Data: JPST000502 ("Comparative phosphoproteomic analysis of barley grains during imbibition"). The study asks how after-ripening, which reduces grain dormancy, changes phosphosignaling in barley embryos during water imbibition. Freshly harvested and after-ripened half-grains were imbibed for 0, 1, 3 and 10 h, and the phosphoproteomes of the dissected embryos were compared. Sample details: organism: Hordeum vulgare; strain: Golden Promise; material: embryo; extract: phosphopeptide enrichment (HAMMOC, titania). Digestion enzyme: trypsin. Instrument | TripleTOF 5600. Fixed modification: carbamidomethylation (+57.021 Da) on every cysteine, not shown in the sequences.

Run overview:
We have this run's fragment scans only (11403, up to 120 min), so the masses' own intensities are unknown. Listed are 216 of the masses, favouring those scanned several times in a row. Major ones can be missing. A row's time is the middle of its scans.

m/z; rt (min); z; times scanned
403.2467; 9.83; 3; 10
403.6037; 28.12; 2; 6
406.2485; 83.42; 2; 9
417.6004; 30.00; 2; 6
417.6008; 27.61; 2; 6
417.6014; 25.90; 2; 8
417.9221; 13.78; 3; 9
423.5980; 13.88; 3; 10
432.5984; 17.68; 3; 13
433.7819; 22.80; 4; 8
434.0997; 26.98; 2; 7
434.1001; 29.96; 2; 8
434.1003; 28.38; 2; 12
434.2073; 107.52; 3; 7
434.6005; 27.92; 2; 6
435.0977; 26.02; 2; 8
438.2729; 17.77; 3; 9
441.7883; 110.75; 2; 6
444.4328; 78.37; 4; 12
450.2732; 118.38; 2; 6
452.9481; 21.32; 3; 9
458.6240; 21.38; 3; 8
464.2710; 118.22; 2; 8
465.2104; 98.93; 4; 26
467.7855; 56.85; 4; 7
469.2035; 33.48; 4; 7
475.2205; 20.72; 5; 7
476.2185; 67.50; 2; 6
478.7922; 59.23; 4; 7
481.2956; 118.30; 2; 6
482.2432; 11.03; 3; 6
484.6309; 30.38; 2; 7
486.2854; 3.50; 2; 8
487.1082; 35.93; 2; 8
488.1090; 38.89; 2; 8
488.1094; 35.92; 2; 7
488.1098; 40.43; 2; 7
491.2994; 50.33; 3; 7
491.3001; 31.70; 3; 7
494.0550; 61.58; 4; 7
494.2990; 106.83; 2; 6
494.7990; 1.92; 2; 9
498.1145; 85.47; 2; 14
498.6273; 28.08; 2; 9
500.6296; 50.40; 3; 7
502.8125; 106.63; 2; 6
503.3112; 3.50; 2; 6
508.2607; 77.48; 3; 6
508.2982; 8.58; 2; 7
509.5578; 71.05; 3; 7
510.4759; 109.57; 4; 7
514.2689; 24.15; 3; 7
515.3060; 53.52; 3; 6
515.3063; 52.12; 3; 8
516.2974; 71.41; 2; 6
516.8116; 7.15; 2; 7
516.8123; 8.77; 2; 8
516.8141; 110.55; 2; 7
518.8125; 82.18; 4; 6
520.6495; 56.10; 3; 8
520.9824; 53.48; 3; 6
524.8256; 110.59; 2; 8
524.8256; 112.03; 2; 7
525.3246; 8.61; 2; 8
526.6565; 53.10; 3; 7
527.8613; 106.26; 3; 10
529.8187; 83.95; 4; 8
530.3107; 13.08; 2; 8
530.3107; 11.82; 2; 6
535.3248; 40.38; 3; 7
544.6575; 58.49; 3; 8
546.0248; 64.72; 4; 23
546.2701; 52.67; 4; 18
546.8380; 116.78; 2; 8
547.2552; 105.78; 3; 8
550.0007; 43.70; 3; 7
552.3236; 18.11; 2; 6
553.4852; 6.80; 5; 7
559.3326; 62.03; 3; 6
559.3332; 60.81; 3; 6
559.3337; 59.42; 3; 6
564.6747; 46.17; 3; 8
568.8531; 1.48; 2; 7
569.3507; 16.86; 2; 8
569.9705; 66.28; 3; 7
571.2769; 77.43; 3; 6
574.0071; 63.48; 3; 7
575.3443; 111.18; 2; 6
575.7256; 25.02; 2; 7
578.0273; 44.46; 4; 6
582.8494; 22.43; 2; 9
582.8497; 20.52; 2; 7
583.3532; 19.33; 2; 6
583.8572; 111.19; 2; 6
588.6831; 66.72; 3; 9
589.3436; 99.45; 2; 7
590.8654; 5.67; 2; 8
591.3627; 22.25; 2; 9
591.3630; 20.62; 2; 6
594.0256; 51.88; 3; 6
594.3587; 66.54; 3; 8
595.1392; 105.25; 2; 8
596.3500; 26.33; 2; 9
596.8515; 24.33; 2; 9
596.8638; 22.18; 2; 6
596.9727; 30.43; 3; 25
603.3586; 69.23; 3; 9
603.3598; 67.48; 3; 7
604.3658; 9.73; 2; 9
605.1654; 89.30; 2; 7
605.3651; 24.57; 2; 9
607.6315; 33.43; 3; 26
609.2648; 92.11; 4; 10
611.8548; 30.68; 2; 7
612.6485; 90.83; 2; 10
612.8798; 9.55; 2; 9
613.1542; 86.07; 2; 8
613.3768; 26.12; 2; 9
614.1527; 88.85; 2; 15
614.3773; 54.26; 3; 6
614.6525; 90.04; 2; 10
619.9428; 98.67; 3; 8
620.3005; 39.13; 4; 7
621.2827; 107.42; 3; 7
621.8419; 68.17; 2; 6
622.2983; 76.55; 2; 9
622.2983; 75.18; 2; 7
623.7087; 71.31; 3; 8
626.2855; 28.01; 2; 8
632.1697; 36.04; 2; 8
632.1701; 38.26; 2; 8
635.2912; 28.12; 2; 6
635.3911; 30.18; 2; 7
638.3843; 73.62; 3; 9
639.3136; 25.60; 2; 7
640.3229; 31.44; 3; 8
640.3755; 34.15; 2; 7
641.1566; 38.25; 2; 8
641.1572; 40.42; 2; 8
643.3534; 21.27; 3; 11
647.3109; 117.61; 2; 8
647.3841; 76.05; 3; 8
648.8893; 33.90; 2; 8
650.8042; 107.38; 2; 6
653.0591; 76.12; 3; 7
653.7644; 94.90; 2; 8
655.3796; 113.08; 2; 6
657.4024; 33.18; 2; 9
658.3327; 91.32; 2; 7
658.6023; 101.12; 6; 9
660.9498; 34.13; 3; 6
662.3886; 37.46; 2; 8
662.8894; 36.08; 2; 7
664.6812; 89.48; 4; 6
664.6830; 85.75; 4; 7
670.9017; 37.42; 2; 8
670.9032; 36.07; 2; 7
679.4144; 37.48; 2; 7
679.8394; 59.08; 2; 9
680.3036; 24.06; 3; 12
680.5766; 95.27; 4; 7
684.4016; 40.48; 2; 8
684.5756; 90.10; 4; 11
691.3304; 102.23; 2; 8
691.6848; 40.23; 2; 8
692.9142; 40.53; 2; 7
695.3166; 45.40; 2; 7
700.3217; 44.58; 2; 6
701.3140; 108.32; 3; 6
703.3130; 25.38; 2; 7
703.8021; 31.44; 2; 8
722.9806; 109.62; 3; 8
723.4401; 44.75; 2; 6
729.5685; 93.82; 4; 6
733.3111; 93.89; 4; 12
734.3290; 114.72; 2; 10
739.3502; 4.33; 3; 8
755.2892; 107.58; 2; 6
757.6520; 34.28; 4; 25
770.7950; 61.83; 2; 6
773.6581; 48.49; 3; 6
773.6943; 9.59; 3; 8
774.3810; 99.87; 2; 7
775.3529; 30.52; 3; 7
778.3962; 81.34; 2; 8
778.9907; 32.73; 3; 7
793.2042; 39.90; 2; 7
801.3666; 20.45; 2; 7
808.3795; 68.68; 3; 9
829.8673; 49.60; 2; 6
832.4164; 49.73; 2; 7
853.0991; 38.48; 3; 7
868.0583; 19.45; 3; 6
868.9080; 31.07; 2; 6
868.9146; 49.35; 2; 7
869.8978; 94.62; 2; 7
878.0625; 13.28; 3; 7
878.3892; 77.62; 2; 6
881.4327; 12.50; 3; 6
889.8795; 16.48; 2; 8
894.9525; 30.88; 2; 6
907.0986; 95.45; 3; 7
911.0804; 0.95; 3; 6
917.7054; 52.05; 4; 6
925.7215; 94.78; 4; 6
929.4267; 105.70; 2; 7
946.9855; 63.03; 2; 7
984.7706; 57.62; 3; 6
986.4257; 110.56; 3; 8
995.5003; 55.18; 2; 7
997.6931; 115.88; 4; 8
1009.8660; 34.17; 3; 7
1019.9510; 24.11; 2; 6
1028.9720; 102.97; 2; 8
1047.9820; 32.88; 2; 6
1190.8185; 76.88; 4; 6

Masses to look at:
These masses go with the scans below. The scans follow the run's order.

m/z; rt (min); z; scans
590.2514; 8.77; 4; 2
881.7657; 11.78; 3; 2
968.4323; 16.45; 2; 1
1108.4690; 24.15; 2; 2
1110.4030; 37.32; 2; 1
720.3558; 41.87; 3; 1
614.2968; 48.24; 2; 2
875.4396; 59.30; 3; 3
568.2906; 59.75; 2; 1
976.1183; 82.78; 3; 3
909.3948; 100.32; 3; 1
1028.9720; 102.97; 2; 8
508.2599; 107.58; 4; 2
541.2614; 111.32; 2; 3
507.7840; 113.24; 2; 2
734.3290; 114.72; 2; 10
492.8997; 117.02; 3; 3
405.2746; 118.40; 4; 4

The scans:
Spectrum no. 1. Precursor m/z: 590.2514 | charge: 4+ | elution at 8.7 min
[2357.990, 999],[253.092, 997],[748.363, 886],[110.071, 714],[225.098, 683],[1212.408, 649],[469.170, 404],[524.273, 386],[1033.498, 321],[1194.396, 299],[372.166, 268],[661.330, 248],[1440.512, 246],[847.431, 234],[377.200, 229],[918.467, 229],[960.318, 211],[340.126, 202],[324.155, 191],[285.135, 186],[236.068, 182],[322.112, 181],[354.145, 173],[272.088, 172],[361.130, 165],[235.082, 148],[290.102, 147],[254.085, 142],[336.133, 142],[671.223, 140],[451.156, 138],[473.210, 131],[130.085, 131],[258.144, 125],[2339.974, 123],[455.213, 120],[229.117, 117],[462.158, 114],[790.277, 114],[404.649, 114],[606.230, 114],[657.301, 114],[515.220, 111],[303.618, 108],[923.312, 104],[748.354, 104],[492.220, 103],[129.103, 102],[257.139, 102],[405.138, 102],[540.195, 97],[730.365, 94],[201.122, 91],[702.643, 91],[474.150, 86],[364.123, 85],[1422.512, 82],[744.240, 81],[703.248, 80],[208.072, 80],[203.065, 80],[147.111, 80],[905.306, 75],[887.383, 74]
What each peak is: y1+ +K 147.11 | y3+ +TE 377.20 | y4+ +F 524.27 | y5+ +H 661.33 | y6+ +S 748.36 | y7+ +V 847.43 | y8+ +A 918.47 | y9+ +D 1033.50 | y19+++ 702.64 | b2+ +DH 253.09 | b3+ +S 340.13 | b4+ +E 469.17 | b5+ +H 606.23 | b5++ 303.62 | b6++ +D 361.13 | b7++ +S 404.65 | b8+ +D 923.31 | b8++ 462.16 | b11+ +SSD 1212.41 | b13+ +ID 1440.51 | y1-H2O+ 129.10 | y1-NH3+ 130.09 | y2-H2O+ 258.14 | y6-H2O+ 730.37 | b2-H2O+ 235.08 | b3-H2O+ 322.11 | b4-H2O+ 451.16 | b6-H2O+ 703.25 | b7-H2O+ 790.28 | b8-H2O+ 905.31 | b10-H2O++ 540.20 | b11-H2O+ 1194.40 | b13-H2O+ 1422.51 | a2+ 225.10 | prec+ 2357.99 | internal DI-CO 201.12 | internal DS 203.07 | internal DI 229.12 | internal HF-CO 257.14 | internal HF 285.14 | internal SHF 372.17 | imm H 110.07
Putative IDs: {"DHSEHDSDSSDIDAVSHFTEK": "almost certain"}

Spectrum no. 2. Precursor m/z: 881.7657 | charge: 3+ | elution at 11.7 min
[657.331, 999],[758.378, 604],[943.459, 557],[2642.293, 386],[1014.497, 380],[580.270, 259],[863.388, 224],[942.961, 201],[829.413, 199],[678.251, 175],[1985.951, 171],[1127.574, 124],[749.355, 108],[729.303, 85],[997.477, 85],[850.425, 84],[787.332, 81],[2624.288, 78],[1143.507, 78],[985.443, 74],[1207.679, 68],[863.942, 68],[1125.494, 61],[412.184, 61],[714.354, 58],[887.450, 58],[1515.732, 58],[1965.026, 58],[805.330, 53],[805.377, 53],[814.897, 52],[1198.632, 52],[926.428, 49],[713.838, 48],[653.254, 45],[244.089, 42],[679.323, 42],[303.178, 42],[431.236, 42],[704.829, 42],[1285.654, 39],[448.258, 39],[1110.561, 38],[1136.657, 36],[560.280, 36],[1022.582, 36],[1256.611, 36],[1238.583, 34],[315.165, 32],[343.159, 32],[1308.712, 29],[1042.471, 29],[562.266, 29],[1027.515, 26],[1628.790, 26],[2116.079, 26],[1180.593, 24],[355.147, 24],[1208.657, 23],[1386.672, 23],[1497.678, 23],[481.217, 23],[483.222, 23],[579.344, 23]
What each peak is: no ion series assigned
Putative IDs: unassigned

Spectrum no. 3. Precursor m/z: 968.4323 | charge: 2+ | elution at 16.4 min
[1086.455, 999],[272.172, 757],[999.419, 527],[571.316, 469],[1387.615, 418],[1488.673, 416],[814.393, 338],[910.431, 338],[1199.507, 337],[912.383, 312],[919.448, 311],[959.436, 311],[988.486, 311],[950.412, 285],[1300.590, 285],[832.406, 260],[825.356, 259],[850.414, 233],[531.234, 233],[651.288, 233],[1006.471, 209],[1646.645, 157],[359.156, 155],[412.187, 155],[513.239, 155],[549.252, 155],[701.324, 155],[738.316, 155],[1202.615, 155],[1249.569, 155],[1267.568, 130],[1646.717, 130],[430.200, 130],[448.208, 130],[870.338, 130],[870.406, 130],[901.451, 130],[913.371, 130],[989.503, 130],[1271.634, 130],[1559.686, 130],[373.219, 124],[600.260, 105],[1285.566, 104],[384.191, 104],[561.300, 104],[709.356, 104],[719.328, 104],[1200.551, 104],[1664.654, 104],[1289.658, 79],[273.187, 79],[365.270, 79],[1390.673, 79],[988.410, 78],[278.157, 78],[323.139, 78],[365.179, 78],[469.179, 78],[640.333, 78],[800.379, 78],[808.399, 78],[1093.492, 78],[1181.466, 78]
What each peak is: y2+ +PR 272.17 | y5+ +PTT[Phospho] 651.29 | y6+ +S 738.32 | y7+ +S 825.36 | y8+ +S 912.38 | y9+ +S 999.42 | y10+ +S 1086.46 | y11+ +L 1199.51 | y11++ 600.26 | y12+ +T 1300.59 | y13+ +S 1387.62 | y14+ +T 1488.67 | y15+ +A 1559.69 | b5+ 448.21 | b6+ +T 549.25 | b9+ +STL 850.41 | b14+ 1285.57 | y6-H3PO4+ 640.33 | y8-H3PO4+ 814.39 | y9-H3PO4+ 901.45 | y10-H3PO4+ 988.49 | y12-H3PO4+ 1202.62 | y13-H3PO4+ 1289.66 | y14-H3PO4+ 1390.67 | b4-H2O+ 359.16 | b5-H2O+ 430.20 | b6-H2O+ 531.23 | b8-H2O+ 719.33 | b9-H2O+ 832.41 | b11-H2O+ 1006.47 | b12-H2O+ 1093.49 | b14-H2O+ 1267.57 | prec-H3PO4++ 919.45 | prec-H2O++ 959.44
Putative IDs: {"SSTTATSTLSSSSSPTT[Phospho]PR": "about even", "SSTTATSTLSSSSS[Phospho]PTTPR": "about even", "SSTTATSTLSSSSSPT[Phospho]TPR": "less likely"}

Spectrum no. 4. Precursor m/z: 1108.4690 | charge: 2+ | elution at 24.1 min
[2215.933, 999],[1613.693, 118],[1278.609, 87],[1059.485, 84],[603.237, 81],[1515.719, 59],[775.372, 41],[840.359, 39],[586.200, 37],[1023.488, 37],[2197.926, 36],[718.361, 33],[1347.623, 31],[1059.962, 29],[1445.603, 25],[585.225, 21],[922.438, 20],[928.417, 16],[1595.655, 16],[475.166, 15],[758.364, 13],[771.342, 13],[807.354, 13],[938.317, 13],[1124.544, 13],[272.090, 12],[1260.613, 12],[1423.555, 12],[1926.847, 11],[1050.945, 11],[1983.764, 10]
What each peak is: y7+ 718.36 | y8+ +G 775.37 | y9+ +F 922.44 | y10+ +T 1023.49 | y11+ +T 1124.54 | y13+ +PG 1278.61 | y14+ +S[Phospho] 1445.60 | y16+ +PA 1613.69 | y16++ 807.35 | y18++ +NQ 928.42 | y19+ +A 1926.85 | y21++ +SS 1050.95 | b6+ 603.24 | b8+ +PA 771.34 | b9+ +S[Phospho] 938.32 | b16+ 1595.66 | y8-NH3+ 758.36 | y13-H2O+ 1260.61 | y14-H3PO4+ 1347.62 | y16-H3PO4+ 1515.72 | b3-H2O+ 272.09 | b6-H2O+ 585.23 | b6-NH3+ 586.20 | b9-H3PO4+ 840.36 | b14-H2O+ 1423.56 | prec-H3PO4++ 1059.49 | prec+ 2215.93
Putative IDs: {"DSSANQPAS[Phospho]PGTTFGPAGQMSK": "almost certain"}

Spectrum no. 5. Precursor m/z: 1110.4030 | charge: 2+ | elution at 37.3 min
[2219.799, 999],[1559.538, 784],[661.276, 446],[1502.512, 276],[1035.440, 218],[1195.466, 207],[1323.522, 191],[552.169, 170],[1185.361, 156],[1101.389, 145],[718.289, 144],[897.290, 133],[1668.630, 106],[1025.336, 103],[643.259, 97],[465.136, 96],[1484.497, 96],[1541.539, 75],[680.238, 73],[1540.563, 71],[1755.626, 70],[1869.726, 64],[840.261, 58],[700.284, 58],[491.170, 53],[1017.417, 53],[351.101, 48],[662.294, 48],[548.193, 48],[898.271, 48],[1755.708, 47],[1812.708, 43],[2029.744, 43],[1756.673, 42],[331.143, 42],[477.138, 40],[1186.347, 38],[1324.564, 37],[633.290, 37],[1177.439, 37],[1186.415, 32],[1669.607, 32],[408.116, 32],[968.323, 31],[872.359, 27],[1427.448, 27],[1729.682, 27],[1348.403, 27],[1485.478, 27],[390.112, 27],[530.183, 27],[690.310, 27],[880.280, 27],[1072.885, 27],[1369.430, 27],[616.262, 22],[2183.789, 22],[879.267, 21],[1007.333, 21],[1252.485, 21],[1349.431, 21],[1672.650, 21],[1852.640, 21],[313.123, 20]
What each peak is: y3+ +CDG 351.10 | y4+ +G 408.12 | y5+ +G 465.14 | y6+ +S 552.17 | y7+ +Q 680.24 | y8+ +C 840.26 | y9+ +G 897.29 | y10+ +A 968.32 | y11+ +G 1025.34 | y12+ +C 1185.36 | y15+ +PGY 1502.51 | y16+ +G 1559.54 | b3+ +WGS 331.14 | b4+ +C 491.17 | b5+ +G 548.19 | b6+ +I 661.28 | b7+ +G 718.29 | b9+ +PG 872.36 | b10+ +Y 1035.44 | b11+ +C 1195.47 | b12+ +G 1252.49 | b13+ +A 1323.52 | b15+ +GC 1540.56 | b16+ +Q 1668.63 | b18+ +SG 1812.71 | b19+ +G 1869.73 | b20+ +C 2029.74 | y4-H2O+ 390.11 | y9-H2O+ 879.27 | y11-H2O+ 1007.33 | y15-H2O+ 1484.50 | y15-NH3+ 1485.48 | y16-H2O+ 1541.54 | b5-H2O+ 530.18 | b6-H2O+ 643.26 | b7-H2O+ 700.28 | b10-H2O+ 1017.42 | b11-H2O+ 1177.44 | prec-H2O++ 1101.39 | prec+ 2219.80
Putative IDs: {"WGSCGIGPGYCGAGCQSGGCDG": "highly likely"}

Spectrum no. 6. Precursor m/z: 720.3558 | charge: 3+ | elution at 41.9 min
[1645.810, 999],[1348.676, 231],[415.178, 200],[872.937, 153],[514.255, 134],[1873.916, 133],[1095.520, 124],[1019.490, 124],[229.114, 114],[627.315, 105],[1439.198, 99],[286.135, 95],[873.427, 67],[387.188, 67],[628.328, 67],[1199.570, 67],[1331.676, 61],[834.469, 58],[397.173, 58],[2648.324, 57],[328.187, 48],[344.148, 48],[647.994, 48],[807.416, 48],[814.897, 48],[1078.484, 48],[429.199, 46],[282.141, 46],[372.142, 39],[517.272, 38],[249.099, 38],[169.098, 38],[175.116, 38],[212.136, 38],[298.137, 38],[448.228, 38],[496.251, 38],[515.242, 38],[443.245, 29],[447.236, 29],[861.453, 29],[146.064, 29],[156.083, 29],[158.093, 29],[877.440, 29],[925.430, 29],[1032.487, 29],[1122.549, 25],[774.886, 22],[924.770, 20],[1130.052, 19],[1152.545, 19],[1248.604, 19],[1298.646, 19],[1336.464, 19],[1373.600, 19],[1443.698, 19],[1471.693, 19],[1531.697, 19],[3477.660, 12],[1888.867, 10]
What each peak is: y1+ +R 175.12 | y4+ +YW[Trp->Kynurenin]V 627.32 | y9+ 1095.52 | y11+ +PR 1348.68 | y13++ +AE 774.89 | y14+ +P 1645.81 | y15++ +V 872.94 | y16+ +E 1873.92 | b3+ +ADV 286.14 | b4+ +E 415.18 | b5+ +V 514.26 | y1-NH3+ 158.09 | y3-NH3+ 447.24 | y9-NH3+ 1078.48 | y14-NH3++ 814.90 | b4-H2O+ 397.17 | a4+ 387.19 | internal PA 169.10 | internal PAE 298.14 | internal VEV 328.19
Putative IDs: {"ADVEVPAEPRPGQADYW[Trp->Kynurenin]VR": "about even"}

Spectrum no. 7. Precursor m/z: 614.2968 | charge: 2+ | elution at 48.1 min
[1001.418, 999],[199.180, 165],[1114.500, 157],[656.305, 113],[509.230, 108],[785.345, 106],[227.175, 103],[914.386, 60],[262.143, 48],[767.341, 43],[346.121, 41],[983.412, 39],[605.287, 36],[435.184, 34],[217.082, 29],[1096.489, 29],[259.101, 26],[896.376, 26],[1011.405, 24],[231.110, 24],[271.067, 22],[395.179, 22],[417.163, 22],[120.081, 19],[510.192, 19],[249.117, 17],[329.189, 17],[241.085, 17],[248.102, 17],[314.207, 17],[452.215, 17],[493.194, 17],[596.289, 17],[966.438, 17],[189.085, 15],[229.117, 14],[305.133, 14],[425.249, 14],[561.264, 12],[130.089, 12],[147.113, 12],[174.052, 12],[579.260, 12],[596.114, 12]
What each peak is: y1+ +K 147.11 | y5+ 656.31 | y6+ +E 785.35 | y7+ +E 914.39 | y8+ +S 1001.42 | y9+ +L 1114.50 | b2+ +LL 227.18 | b3+ +S 314.21 | y1-NH3+ 130.09 | y7-H2O+ 896.38 | y8-H2O+ 983.41 | y9-H2O+ 1096.49 | a2+ 199.18 | prec-H2O++ 605.29 | internal SE-CO 189.09 | internal SE 217.08 | internal SEE 346.12 | internal TS[Phospho]LQ 510.19
Putative IDs: {"LLSEETS[Phospho]LQK": "more likely than not", "LLSEET[Phospho]SLQK": "less likely"}

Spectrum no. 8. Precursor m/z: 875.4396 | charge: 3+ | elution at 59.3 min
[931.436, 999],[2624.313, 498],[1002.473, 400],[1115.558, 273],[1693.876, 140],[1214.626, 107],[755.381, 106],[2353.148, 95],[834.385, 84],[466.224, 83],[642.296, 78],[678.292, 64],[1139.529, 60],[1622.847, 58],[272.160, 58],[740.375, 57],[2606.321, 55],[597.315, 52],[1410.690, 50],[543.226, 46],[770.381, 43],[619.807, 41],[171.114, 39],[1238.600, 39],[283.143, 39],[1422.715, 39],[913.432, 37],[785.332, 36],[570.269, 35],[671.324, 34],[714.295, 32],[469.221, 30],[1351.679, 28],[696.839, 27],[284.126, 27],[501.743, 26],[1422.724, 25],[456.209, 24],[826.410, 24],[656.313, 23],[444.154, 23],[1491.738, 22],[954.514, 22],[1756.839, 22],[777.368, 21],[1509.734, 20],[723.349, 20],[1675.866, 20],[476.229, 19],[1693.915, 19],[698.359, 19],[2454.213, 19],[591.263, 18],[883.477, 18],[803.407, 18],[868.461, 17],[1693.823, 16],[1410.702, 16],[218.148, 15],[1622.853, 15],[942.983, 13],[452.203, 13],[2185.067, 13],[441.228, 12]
What each peak is: y2+ +AK 218.15 | y4+ +EE 476.23 | y5+ +D 591.26 | y6+ +S 678.29 | y7+ +V 777.37 | y8+ +G 834.39 | y9+ +P 931.44 | y9++ 466.22 | y10+ +A 1002.47 | y10++ 501.74 | y11+ +I 1115.56 | y12+ +V 1214.63 | y17+ 1756.84 | y18++ +K 942.98 | y20+ +NW 2185.07 | y22+ +PA 2353.15 | y23+ +T 2454.21 | b2+ +VA 171.11 | b3+ +T 272.16 | b7+ 740.38 | b8+ +K 868.46 | b12++ 656.31 | b13+ +V 1410.69 | b14+ +V 1509.73 | b14++ 755.38 | b15+ +I 1622.85 | b16+ +A 1693.88 | y9-H2O+ 913.43 | b7-NH3+ 723.35 | b13-H2O++ 696.84 | b14-H2O+ 1491.74 | b15-NH3++ 803.41 | b16-H2O+ 1675.87 | prec+ 2624.31 | internal PAN 283.14 | internal PGE 284.13 | internal PGEC 444.15 | internal PGVSD 456.21 | internal PANW 469.22 | internal PGECV 543.23 | internal PANWK 597.32 | internal PGECVV 642.30
Putative IDs: {"VATPANWKPGECVVIAPGVSDEEAK": "almost certain"}

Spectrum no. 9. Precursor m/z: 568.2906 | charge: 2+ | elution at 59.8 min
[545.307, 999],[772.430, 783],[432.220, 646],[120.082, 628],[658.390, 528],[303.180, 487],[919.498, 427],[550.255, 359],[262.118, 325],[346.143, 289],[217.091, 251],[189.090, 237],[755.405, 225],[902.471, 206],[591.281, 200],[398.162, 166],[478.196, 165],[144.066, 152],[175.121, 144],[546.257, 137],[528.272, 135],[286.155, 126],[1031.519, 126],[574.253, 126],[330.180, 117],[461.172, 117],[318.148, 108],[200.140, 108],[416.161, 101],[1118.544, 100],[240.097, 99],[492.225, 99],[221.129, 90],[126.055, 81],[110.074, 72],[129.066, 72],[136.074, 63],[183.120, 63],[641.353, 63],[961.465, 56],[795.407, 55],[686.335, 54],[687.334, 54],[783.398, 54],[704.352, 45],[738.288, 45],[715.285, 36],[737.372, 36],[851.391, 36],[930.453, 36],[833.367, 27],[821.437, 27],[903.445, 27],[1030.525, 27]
What each peak is: y1+ +R 175.12 | y2+ +Q 303.18 | y3+ +E 432.22 | y4+ +L 545.31 | y5+ +L 658.39 | y6+ +N 772.43 | y7+ +F 919.50 | b4+ 478.20 | b5+ +L 591.28 | b6+ +L 704.35 | b8+ +EQ 961.47 | y2-NH3+ 286.16 | y4-NH3+ 528.27 | y5-NH3+ 641.35 | y6-NH3+ 755.41 | y7-NH3+ 902.47 | b3-H2O+ 346.14 | b4-NH3+ 461.17 | b5-NH3+ 574.25 | b6-NH3+ 687.33 | a2+ 189.09 | internal FN 262.12 | imm F 120.08
Putative IDs: {"DTFNLLEQR": "highly likely"}

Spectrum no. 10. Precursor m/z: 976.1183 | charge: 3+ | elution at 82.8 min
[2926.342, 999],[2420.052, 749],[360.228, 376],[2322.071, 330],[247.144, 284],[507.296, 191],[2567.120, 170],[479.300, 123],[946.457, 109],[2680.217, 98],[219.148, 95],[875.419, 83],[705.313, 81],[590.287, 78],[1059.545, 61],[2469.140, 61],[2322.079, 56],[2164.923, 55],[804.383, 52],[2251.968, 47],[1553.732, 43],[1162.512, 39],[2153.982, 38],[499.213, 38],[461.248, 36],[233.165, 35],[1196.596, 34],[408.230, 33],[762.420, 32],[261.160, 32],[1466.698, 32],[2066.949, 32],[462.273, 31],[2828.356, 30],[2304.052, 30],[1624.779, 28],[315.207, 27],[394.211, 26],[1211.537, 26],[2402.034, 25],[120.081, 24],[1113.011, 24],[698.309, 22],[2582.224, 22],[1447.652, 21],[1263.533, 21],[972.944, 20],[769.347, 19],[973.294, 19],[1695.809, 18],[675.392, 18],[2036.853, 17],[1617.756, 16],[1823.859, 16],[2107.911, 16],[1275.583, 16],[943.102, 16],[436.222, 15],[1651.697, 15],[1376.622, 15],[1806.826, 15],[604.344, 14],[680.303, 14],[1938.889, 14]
What each peak is: y4+ 461.25 | y5+ +E 590.29 | y6+ +D 705.31 | y7+ +V 804.38 | y8+ +A 875.42 | y9+ +A 946.46 | y10+ +L 1059.55 | y11+ +H 1196.60 | y16+ 1651.70 | y20+ 2036.85 | y21+ +A 2107.91 | y22+ +G 2164.92 | y23+ +S 2251.97 | y25+ +PA 2420.05 | y27+ +LF 2680.22 | b2+ +VF 247.14 | b3+ +L 360.23 | b4+ +F 507.30 | b5+ +P 604.34 | b6+ +A 675.39 | b7+ +S 762.42 | b26+ 2567.12 | b28++ +GQ 1376.62 | y15-H3PO4+ 1466.70 | y16-H3PO4+ 1553.73 | y17-H3PO4+ 1624.78 | y18-H3PO4+ 1695.81 | y19-H3PO4+ 1823.86 | y20-H3PO4+ 1938.89 | y22-H3PO4+ 2066.95 | y23-H3PO4+ 2153.98 | y24-H3PO4++ 1113.01 | y25-H3PO4+ 2322.07 | y25-H2O+ 2402.03 | y27-H3PO4+ 2582.22 | b26-H3PO4+ 2469.14 | b26-NH3++ 1275.58 | a2+ 219.15 | a4+ 479.30 | prec+ 2926.34 | internal FL-CO 233.17 | internal FL 261.16 | internal FLF 408.23 | internal PASGAD 499.21 | imm F 120.08
Putative IDs: {"VFLFPASGADQAASGS[Phospho]GSHLAAVDETGQR": "about even", "VFLFPASGADQAASGSGS[Phospho]HLAAVDETGQR": "about even", "VFLFPASGADQAAS[Phospho]GSGSHLAAVDETGQR": "less likely"}

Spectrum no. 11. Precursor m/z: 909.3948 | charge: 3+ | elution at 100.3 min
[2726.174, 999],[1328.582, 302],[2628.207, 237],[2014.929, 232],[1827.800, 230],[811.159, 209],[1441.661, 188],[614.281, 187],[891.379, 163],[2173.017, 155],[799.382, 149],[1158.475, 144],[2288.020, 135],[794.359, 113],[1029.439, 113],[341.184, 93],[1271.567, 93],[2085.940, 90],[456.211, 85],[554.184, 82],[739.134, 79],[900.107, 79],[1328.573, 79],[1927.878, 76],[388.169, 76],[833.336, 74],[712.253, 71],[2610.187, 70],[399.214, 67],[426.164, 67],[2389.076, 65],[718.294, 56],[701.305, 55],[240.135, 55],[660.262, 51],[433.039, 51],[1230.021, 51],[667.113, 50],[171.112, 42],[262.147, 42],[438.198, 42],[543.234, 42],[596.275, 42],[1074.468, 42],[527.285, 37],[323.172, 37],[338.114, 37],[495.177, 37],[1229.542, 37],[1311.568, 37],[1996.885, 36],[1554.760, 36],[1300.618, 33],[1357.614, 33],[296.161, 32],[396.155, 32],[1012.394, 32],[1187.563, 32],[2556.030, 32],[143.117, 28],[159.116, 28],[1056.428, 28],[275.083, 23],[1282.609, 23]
What each peak is: y2+ +SR 262.15 | y3+ +H 399.21 | y7+ 799.38 | y9+ +DD 1029.44 | y10+ +E 1158.48 | y11+ +L 1271.57 | y12+ +G 1328.58 | y13+ +L 1441.66 | y14+ +L 1554.76 | y17+ +VNC 1927.88 | y18+ +S 2014.93 | y19+ +A 2085.94 | y20+ +S 2173.02 | y21+ +D 2288.02 | y22+ +T 2389.08 | y23+ +S[Phospho] 2556.03 | b2+ +GI 171.11 | b3+ +S[Phospho] 338.11 | b5+ +TD 554.18 | b7+ +SA 712.25 | b10+ +SVN 1012.39 | y12-NH3+ 1311.57 | y18-H2O+ 1996.89 | y23-H3PO4++ 1229.54 | b3-H3PO4+ 240.14 | b4-H3PO4+ 341.18 | b5-H3PO4+ 456.21 | b6-H3PO4+ 543.23 | b7-H3PO4+ 614.28 | b8-H3PO4+ 701.31 | b11-H3PO4+ 1074.47 | b13-H3PO4+ 1300.62 | a2+ 143.12 | prec+ 2726.17 | internal NC 275.08
Putative IDs: {"GIS[Phospho]TDSASVNCLLGLEDDNASQHSR": "highly likely"}

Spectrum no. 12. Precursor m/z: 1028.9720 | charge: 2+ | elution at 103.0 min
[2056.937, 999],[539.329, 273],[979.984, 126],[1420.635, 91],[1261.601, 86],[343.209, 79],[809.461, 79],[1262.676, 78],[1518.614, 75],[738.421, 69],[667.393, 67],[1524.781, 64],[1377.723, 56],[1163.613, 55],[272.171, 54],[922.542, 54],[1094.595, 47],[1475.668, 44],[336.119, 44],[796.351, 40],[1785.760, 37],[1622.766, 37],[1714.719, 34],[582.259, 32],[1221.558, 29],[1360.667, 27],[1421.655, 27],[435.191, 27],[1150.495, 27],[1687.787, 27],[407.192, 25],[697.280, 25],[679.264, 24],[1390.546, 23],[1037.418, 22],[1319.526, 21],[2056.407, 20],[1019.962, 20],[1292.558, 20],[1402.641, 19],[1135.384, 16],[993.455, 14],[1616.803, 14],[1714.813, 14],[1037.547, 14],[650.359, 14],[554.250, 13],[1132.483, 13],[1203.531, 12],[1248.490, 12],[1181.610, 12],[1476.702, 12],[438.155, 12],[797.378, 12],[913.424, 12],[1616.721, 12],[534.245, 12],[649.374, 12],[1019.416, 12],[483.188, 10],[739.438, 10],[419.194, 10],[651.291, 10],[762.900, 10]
What each peak is: y2+ +PR 272.17 | y3+ +A 343.21 | y5+ +PV 539.33 | y6+ +Q 667.39 | y7+ +A 738.42 | y8+ +A 809.46 | y9+ +L 922.54 | y11+ +GD 1094.60 | y12+ +S[Phospho] 1261.60 | y13+ +V 1360.67 | y14+ +D 1475.67 | y15+ +F 1622.77 | b3+ +YGD 336.12 | b4+ +V 435.19 | b5+ +F 582.26 | b6+ +D 697.28 | b7+ +V 796.35 | b10+ +S[Phospho]GD 1135.38 | b11+ +L 1248.49 | b12+ +A 1319.53 | b13+ +A 1390.55 | b14+ +Q 1518.61 | b16+ +PV 1714.72 | b17+ +A 1785.76 | y6-NH3+ 650.36 | y12-H3PO4+ 1163.61 | y13-H3PO4+ 1262.68 | y14-H3PO4+ 1377.72 | y15-H3PO4+ 1524.78 | y15-H3PO4++ 762.90 | b6-H2O+ 679.26 | b10-H3PO4+ 1037.42 | b11-H3PO4+ 1150.50 | b12-H3PO4+ 1221.56 | b13-H3PO4+ 1292.56 | b14-H3PO4+ 1420.64 | b17-H3PO4+ 1687.79 | a4+ 407.19 | prec-H3PO4++ 979.98 | prec-H2O++ 1019.96 | prec+ 2056.94 | internal GDVF 419.19
Putative IDs: {"YGDVFDVS[Phospho]GDLAAQPVAPR": "almost certain"}

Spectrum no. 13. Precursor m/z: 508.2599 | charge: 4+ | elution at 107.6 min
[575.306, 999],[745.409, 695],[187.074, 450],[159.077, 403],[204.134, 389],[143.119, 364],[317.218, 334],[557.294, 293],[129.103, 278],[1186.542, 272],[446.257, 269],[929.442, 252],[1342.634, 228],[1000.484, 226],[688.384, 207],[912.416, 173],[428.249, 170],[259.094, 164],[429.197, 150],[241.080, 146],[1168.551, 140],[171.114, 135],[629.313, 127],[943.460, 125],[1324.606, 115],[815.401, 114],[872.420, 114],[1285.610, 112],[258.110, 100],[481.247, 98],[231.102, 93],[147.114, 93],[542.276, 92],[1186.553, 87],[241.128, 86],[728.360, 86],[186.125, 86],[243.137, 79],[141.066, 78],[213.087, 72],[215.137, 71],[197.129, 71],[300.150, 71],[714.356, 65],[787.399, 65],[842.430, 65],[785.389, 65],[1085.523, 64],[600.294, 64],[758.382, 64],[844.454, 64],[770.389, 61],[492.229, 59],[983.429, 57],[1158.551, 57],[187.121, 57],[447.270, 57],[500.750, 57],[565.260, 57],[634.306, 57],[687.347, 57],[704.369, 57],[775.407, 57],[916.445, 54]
What each peak is: y1+ +K 147.11 | y2+ +G 204.13 | y3+ +I 317.22 | y4+ +E 446.26 | y5+ +E 575.31 | y6+ +L 688.38 | y7+ +G 745.41 | b2+ +DA 187.07 | b3+ +A 258.11 | b7+ 758.38 | b11++ 565.26 | b12+ +G 1186.54 | b13+ +V 1285.61 | b14+ +G 1342.63 | b15++ +L 728.36 | y1-H2O+ 129.10 | y2-H2O+ 186.13 | y4-H2O+ 428.25 | y5-H2O+ 557.29 | y15-H2O++ 770.39 | b12-H2O+ 1168.55 | b13-H2O++ 634.31 | b14-H2O+ 1324.61 | a2+ 159.08 | a12+ 1158.55 | internal GL-CO 143.12 | internal GL 171.11 | internal EE-H2O 241.08 | internal EE 259.09 | internal GLEE 429.20
Putative IDs: {"DAASKREEGQGGVGLEEIGK": "almost certain"}

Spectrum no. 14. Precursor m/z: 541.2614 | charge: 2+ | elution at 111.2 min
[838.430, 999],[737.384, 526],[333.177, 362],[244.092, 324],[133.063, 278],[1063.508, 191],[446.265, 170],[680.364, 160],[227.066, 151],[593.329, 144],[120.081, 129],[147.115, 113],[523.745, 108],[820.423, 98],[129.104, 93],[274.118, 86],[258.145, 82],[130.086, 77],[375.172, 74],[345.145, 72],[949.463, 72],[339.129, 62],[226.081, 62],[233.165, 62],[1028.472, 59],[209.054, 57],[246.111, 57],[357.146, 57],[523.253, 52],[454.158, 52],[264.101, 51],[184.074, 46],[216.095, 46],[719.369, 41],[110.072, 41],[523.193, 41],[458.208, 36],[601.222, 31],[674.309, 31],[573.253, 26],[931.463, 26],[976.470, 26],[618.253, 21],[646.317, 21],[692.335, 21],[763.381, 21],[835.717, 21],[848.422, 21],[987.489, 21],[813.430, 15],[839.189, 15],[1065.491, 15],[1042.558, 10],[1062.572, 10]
What each peak is: y1+ +K 147.12 | y3+ +GE 333.18 | y4+ +L 446.27 | y5+ +F 593.33 | y6+ +S 680.36 | y7+ +G 737.38 | y8+ +T 838.43 | b2+ +DQ 244.09 | b3+ +T 345.15 | y1-H2O+ 129.10 | y1-NH3+ 130.09 | y2-H2O+ 258.15 | y7-H2O+ 719.37 | y8-H2O+ 820.42 | y9-NH3+ 949.46 | b2-H2O+ 226.08 | b2-NH3+ 227.07 | b6-H2O+ 618.25 | a2+ 216.10 | internal TGS 246.11 | imm F 120.08
Putative IDs: {"DQTGSFLGEK": "almost certain"}

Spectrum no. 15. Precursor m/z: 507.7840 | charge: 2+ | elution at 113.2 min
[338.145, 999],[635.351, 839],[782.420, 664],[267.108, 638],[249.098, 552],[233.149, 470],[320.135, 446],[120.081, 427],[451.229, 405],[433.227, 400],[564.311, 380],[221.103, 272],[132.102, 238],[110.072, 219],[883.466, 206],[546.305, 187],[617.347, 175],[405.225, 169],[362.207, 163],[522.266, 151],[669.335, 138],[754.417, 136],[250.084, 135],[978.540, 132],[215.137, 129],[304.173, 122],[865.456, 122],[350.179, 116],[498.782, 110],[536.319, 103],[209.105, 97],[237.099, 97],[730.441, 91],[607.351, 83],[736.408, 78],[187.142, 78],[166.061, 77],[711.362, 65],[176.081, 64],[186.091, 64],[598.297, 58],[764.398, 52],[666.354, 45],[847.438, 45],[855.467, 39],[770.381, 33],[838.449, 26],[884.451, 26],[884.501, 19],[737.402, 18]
What each peak is: y1+ +I 132.10 | y2+ +T 233.15 | b7+ 669.34 | b8+ +I 782.42 | b9+ +T 883.47 | y2-H2O+ 215.14 | b9-H2O+ 865.46 | b9-H2O++ 433.23 | a9+ 855.47 | prec-H2O++ 498.78
Putative IDs: {"MPGPKGTITI": "less likely"}

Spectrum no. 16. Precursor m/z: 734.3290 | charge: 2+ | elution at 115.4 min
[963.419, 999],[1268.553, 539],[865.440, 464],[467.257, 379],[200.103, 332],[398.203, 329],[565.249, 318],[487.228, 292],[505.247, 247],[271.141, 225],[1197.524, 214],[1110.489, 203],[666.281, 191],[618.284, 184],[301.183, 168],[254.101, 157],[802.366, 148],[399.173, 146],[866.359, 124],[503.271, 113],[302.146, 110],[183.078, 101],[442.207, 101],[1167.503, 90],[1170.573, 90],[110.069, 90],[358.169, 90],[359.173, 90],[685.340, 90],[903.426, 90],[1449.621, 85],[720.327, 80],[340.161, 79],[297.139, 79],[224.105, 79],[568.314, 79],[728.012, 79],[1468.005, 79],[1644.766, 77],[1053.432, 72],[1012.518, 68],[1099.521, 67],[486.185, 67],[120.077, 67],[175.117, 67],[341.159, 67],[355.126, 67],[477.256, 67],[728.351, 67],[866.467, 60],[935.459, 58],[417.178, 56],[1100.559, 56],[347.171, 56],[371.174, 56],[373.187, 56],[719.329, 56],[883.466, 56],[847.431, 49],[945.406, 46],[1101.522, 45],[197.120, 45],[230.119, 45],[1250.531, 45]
What each peak is: y3+ +PGK 301.18 | y5+ +PS[Phospho] 565.25 | y6+ +T 666.28 | y8+ +AE 866.36 | y9+ +P 963.42 | y10+ +F 1110.49 | y11+ +S 1197.52 | y12+ +A 1268.55 | b2+ +AQ 200.10 | b3+ +A 271.14 | b4+ +S 358.17 | b5+ +F 505.25 | b8+ +PAE 802.37 | b9+ +T 903.43 | y5-H3PO4+ 467.26 | y6-H3PO4+ 568.31 | y9-H3PO4+ 865.44 | y9-H2O+ 945.41 | y10-H3PO4+ 1012.52 | y11-H3PO4+ 1099.52 | y12-H3PO4+ 1170.57 | y12-H2O+ 1250.53 | b2-NH3+ 183.08 | b4-H2O+ 340.16 | b5-H2O+ 487.23 | prec-H3PO4++ 685.34
Putative IDs: {"AQASFPAETPS[Phospho]PGK": "almost certain"}

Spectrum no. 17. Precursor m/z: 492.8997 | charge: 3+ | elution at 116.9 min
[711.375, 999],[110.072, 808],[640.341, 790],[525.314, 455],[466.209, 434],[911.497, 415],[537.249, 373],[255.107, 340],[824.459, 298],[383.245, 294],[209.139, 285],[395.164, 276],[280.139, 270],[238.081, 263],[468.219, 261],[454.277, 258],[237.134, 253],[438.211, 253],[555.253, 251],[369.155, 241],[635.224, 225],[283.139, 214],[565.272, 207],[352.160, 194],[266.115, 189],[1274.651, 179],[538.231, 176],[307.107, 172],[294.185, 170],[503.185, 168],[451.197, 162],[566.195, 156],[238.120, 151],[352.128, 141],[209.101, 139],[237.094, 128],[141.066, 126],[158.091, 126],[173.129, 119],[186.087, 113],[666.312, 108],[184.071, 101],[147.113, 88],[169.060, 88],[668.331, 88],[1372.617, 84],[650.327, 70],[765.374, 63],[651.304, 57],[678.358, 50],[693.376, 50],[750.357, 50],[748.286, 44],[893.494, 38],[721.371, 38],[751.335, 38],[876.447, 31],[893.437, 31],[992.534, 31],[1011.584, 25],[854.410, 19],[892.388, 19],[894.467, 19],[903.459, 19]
What each peak is: y1+ +K 147.11 | y4+ +AHV 454.28 | y5+ +A 525.31 | y6+ +D 640.34 | y7+ +A 711.38 | y8+ +L 824.46 | y9+ +S 911.50 | b2+ +NA 186.09 | b5+ +S[Phospho]NV 566.20 | y9-NH3+ 894.47 | b2-NH3+ 169.06 | b3-H3PO4+ 255.11 | b4-H3PO4+ 369.16 | b5-H3PO4+ 468.22 | b6-H3PO4+ 555.25 | b6-H2O+ 635.22 | b7-H3PO4+ 668.33 | a2+ 158.09 | internal AH 209.10 | internal HV-CO 209.14 | internal HV 237.13 | internal AAH 280.14 | internal DAAH 395.16 | imm H 110.07
Putative IDs: {"NAS[Phospho]NVSLADAAHVK": "almost certain"}

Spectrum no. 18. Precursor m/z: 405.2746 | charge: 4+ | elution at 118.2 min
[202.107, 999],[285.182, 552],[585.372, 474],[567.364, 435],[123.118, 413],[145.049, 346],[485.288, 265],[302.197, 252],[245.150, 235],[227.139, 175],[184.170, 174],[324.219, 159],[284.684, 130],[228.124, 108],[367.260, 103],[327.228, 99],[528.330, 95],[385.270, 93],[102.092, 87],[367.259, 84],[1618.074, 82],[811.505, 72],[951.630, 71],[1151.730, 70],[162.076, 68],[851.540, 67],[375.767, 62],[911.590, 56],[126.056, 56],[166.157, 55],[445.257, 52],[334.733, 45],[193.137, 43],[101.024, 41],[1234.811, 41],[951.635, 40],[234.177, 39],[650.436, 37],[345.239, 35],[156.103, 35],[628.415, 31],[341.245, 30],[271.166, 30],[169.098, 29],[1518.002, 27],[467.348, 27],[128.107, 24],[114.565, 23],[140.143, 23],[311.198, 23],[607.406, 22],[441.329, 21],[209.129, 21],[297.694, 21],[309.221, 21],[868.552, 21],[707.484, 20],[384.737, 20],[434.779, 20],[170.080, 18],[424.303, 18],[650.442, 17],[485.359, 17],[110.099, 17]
What each peak is: no ion series assigned
Putative IDs: unassigned

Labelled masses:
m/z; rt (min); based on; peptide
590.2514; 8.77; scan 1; DHSEHDSDSSDIDAVSHFTEK
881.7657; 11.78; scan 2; unknown
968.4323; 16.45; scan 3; SSTTATSTLSSSSSPTT[Phospho]PR (site uncertain)
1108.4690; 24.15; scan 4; DSSANQPAS[Phospho]PGTTFGPAGQMSK
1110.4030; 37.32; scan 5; WGSCGIGPGYCGAGCQSGGCDG
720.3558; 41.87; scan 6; ADVEVPAEPRPGQADYW[Trp->Kynurenin]VR (only a guess)
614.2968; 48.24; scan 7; LLSEETS[Phospho]LQK (site uncertain)
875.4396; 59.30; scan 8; VATPANWKPGECVVIAPGVSDEEAK
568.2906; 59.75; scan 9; DTFNLLEQR
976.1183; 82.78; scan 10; VFLFPASGADQAASGS[Phospho]GSHLAAVDETGQR (site uncertain)
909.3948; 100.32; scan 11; GIS[Phospho]TDSASVNCLLGLEDDNASQHSR
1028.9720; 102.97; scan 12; YGDVFDVS[Phospho]GDLAAQPVAPR
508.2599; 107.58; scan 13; DAASKREEGQGGVGLEEIGK
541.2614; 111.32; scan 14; DQTGSFLGEK
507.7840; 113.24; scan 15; MPGPKGTITI (only a guess)
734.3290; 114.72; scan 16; AQASFPAETPS[Phospho]PGK
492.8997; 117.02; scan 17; NAS[Phospho]NVSLADAAHVK
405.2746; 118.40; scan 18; unknown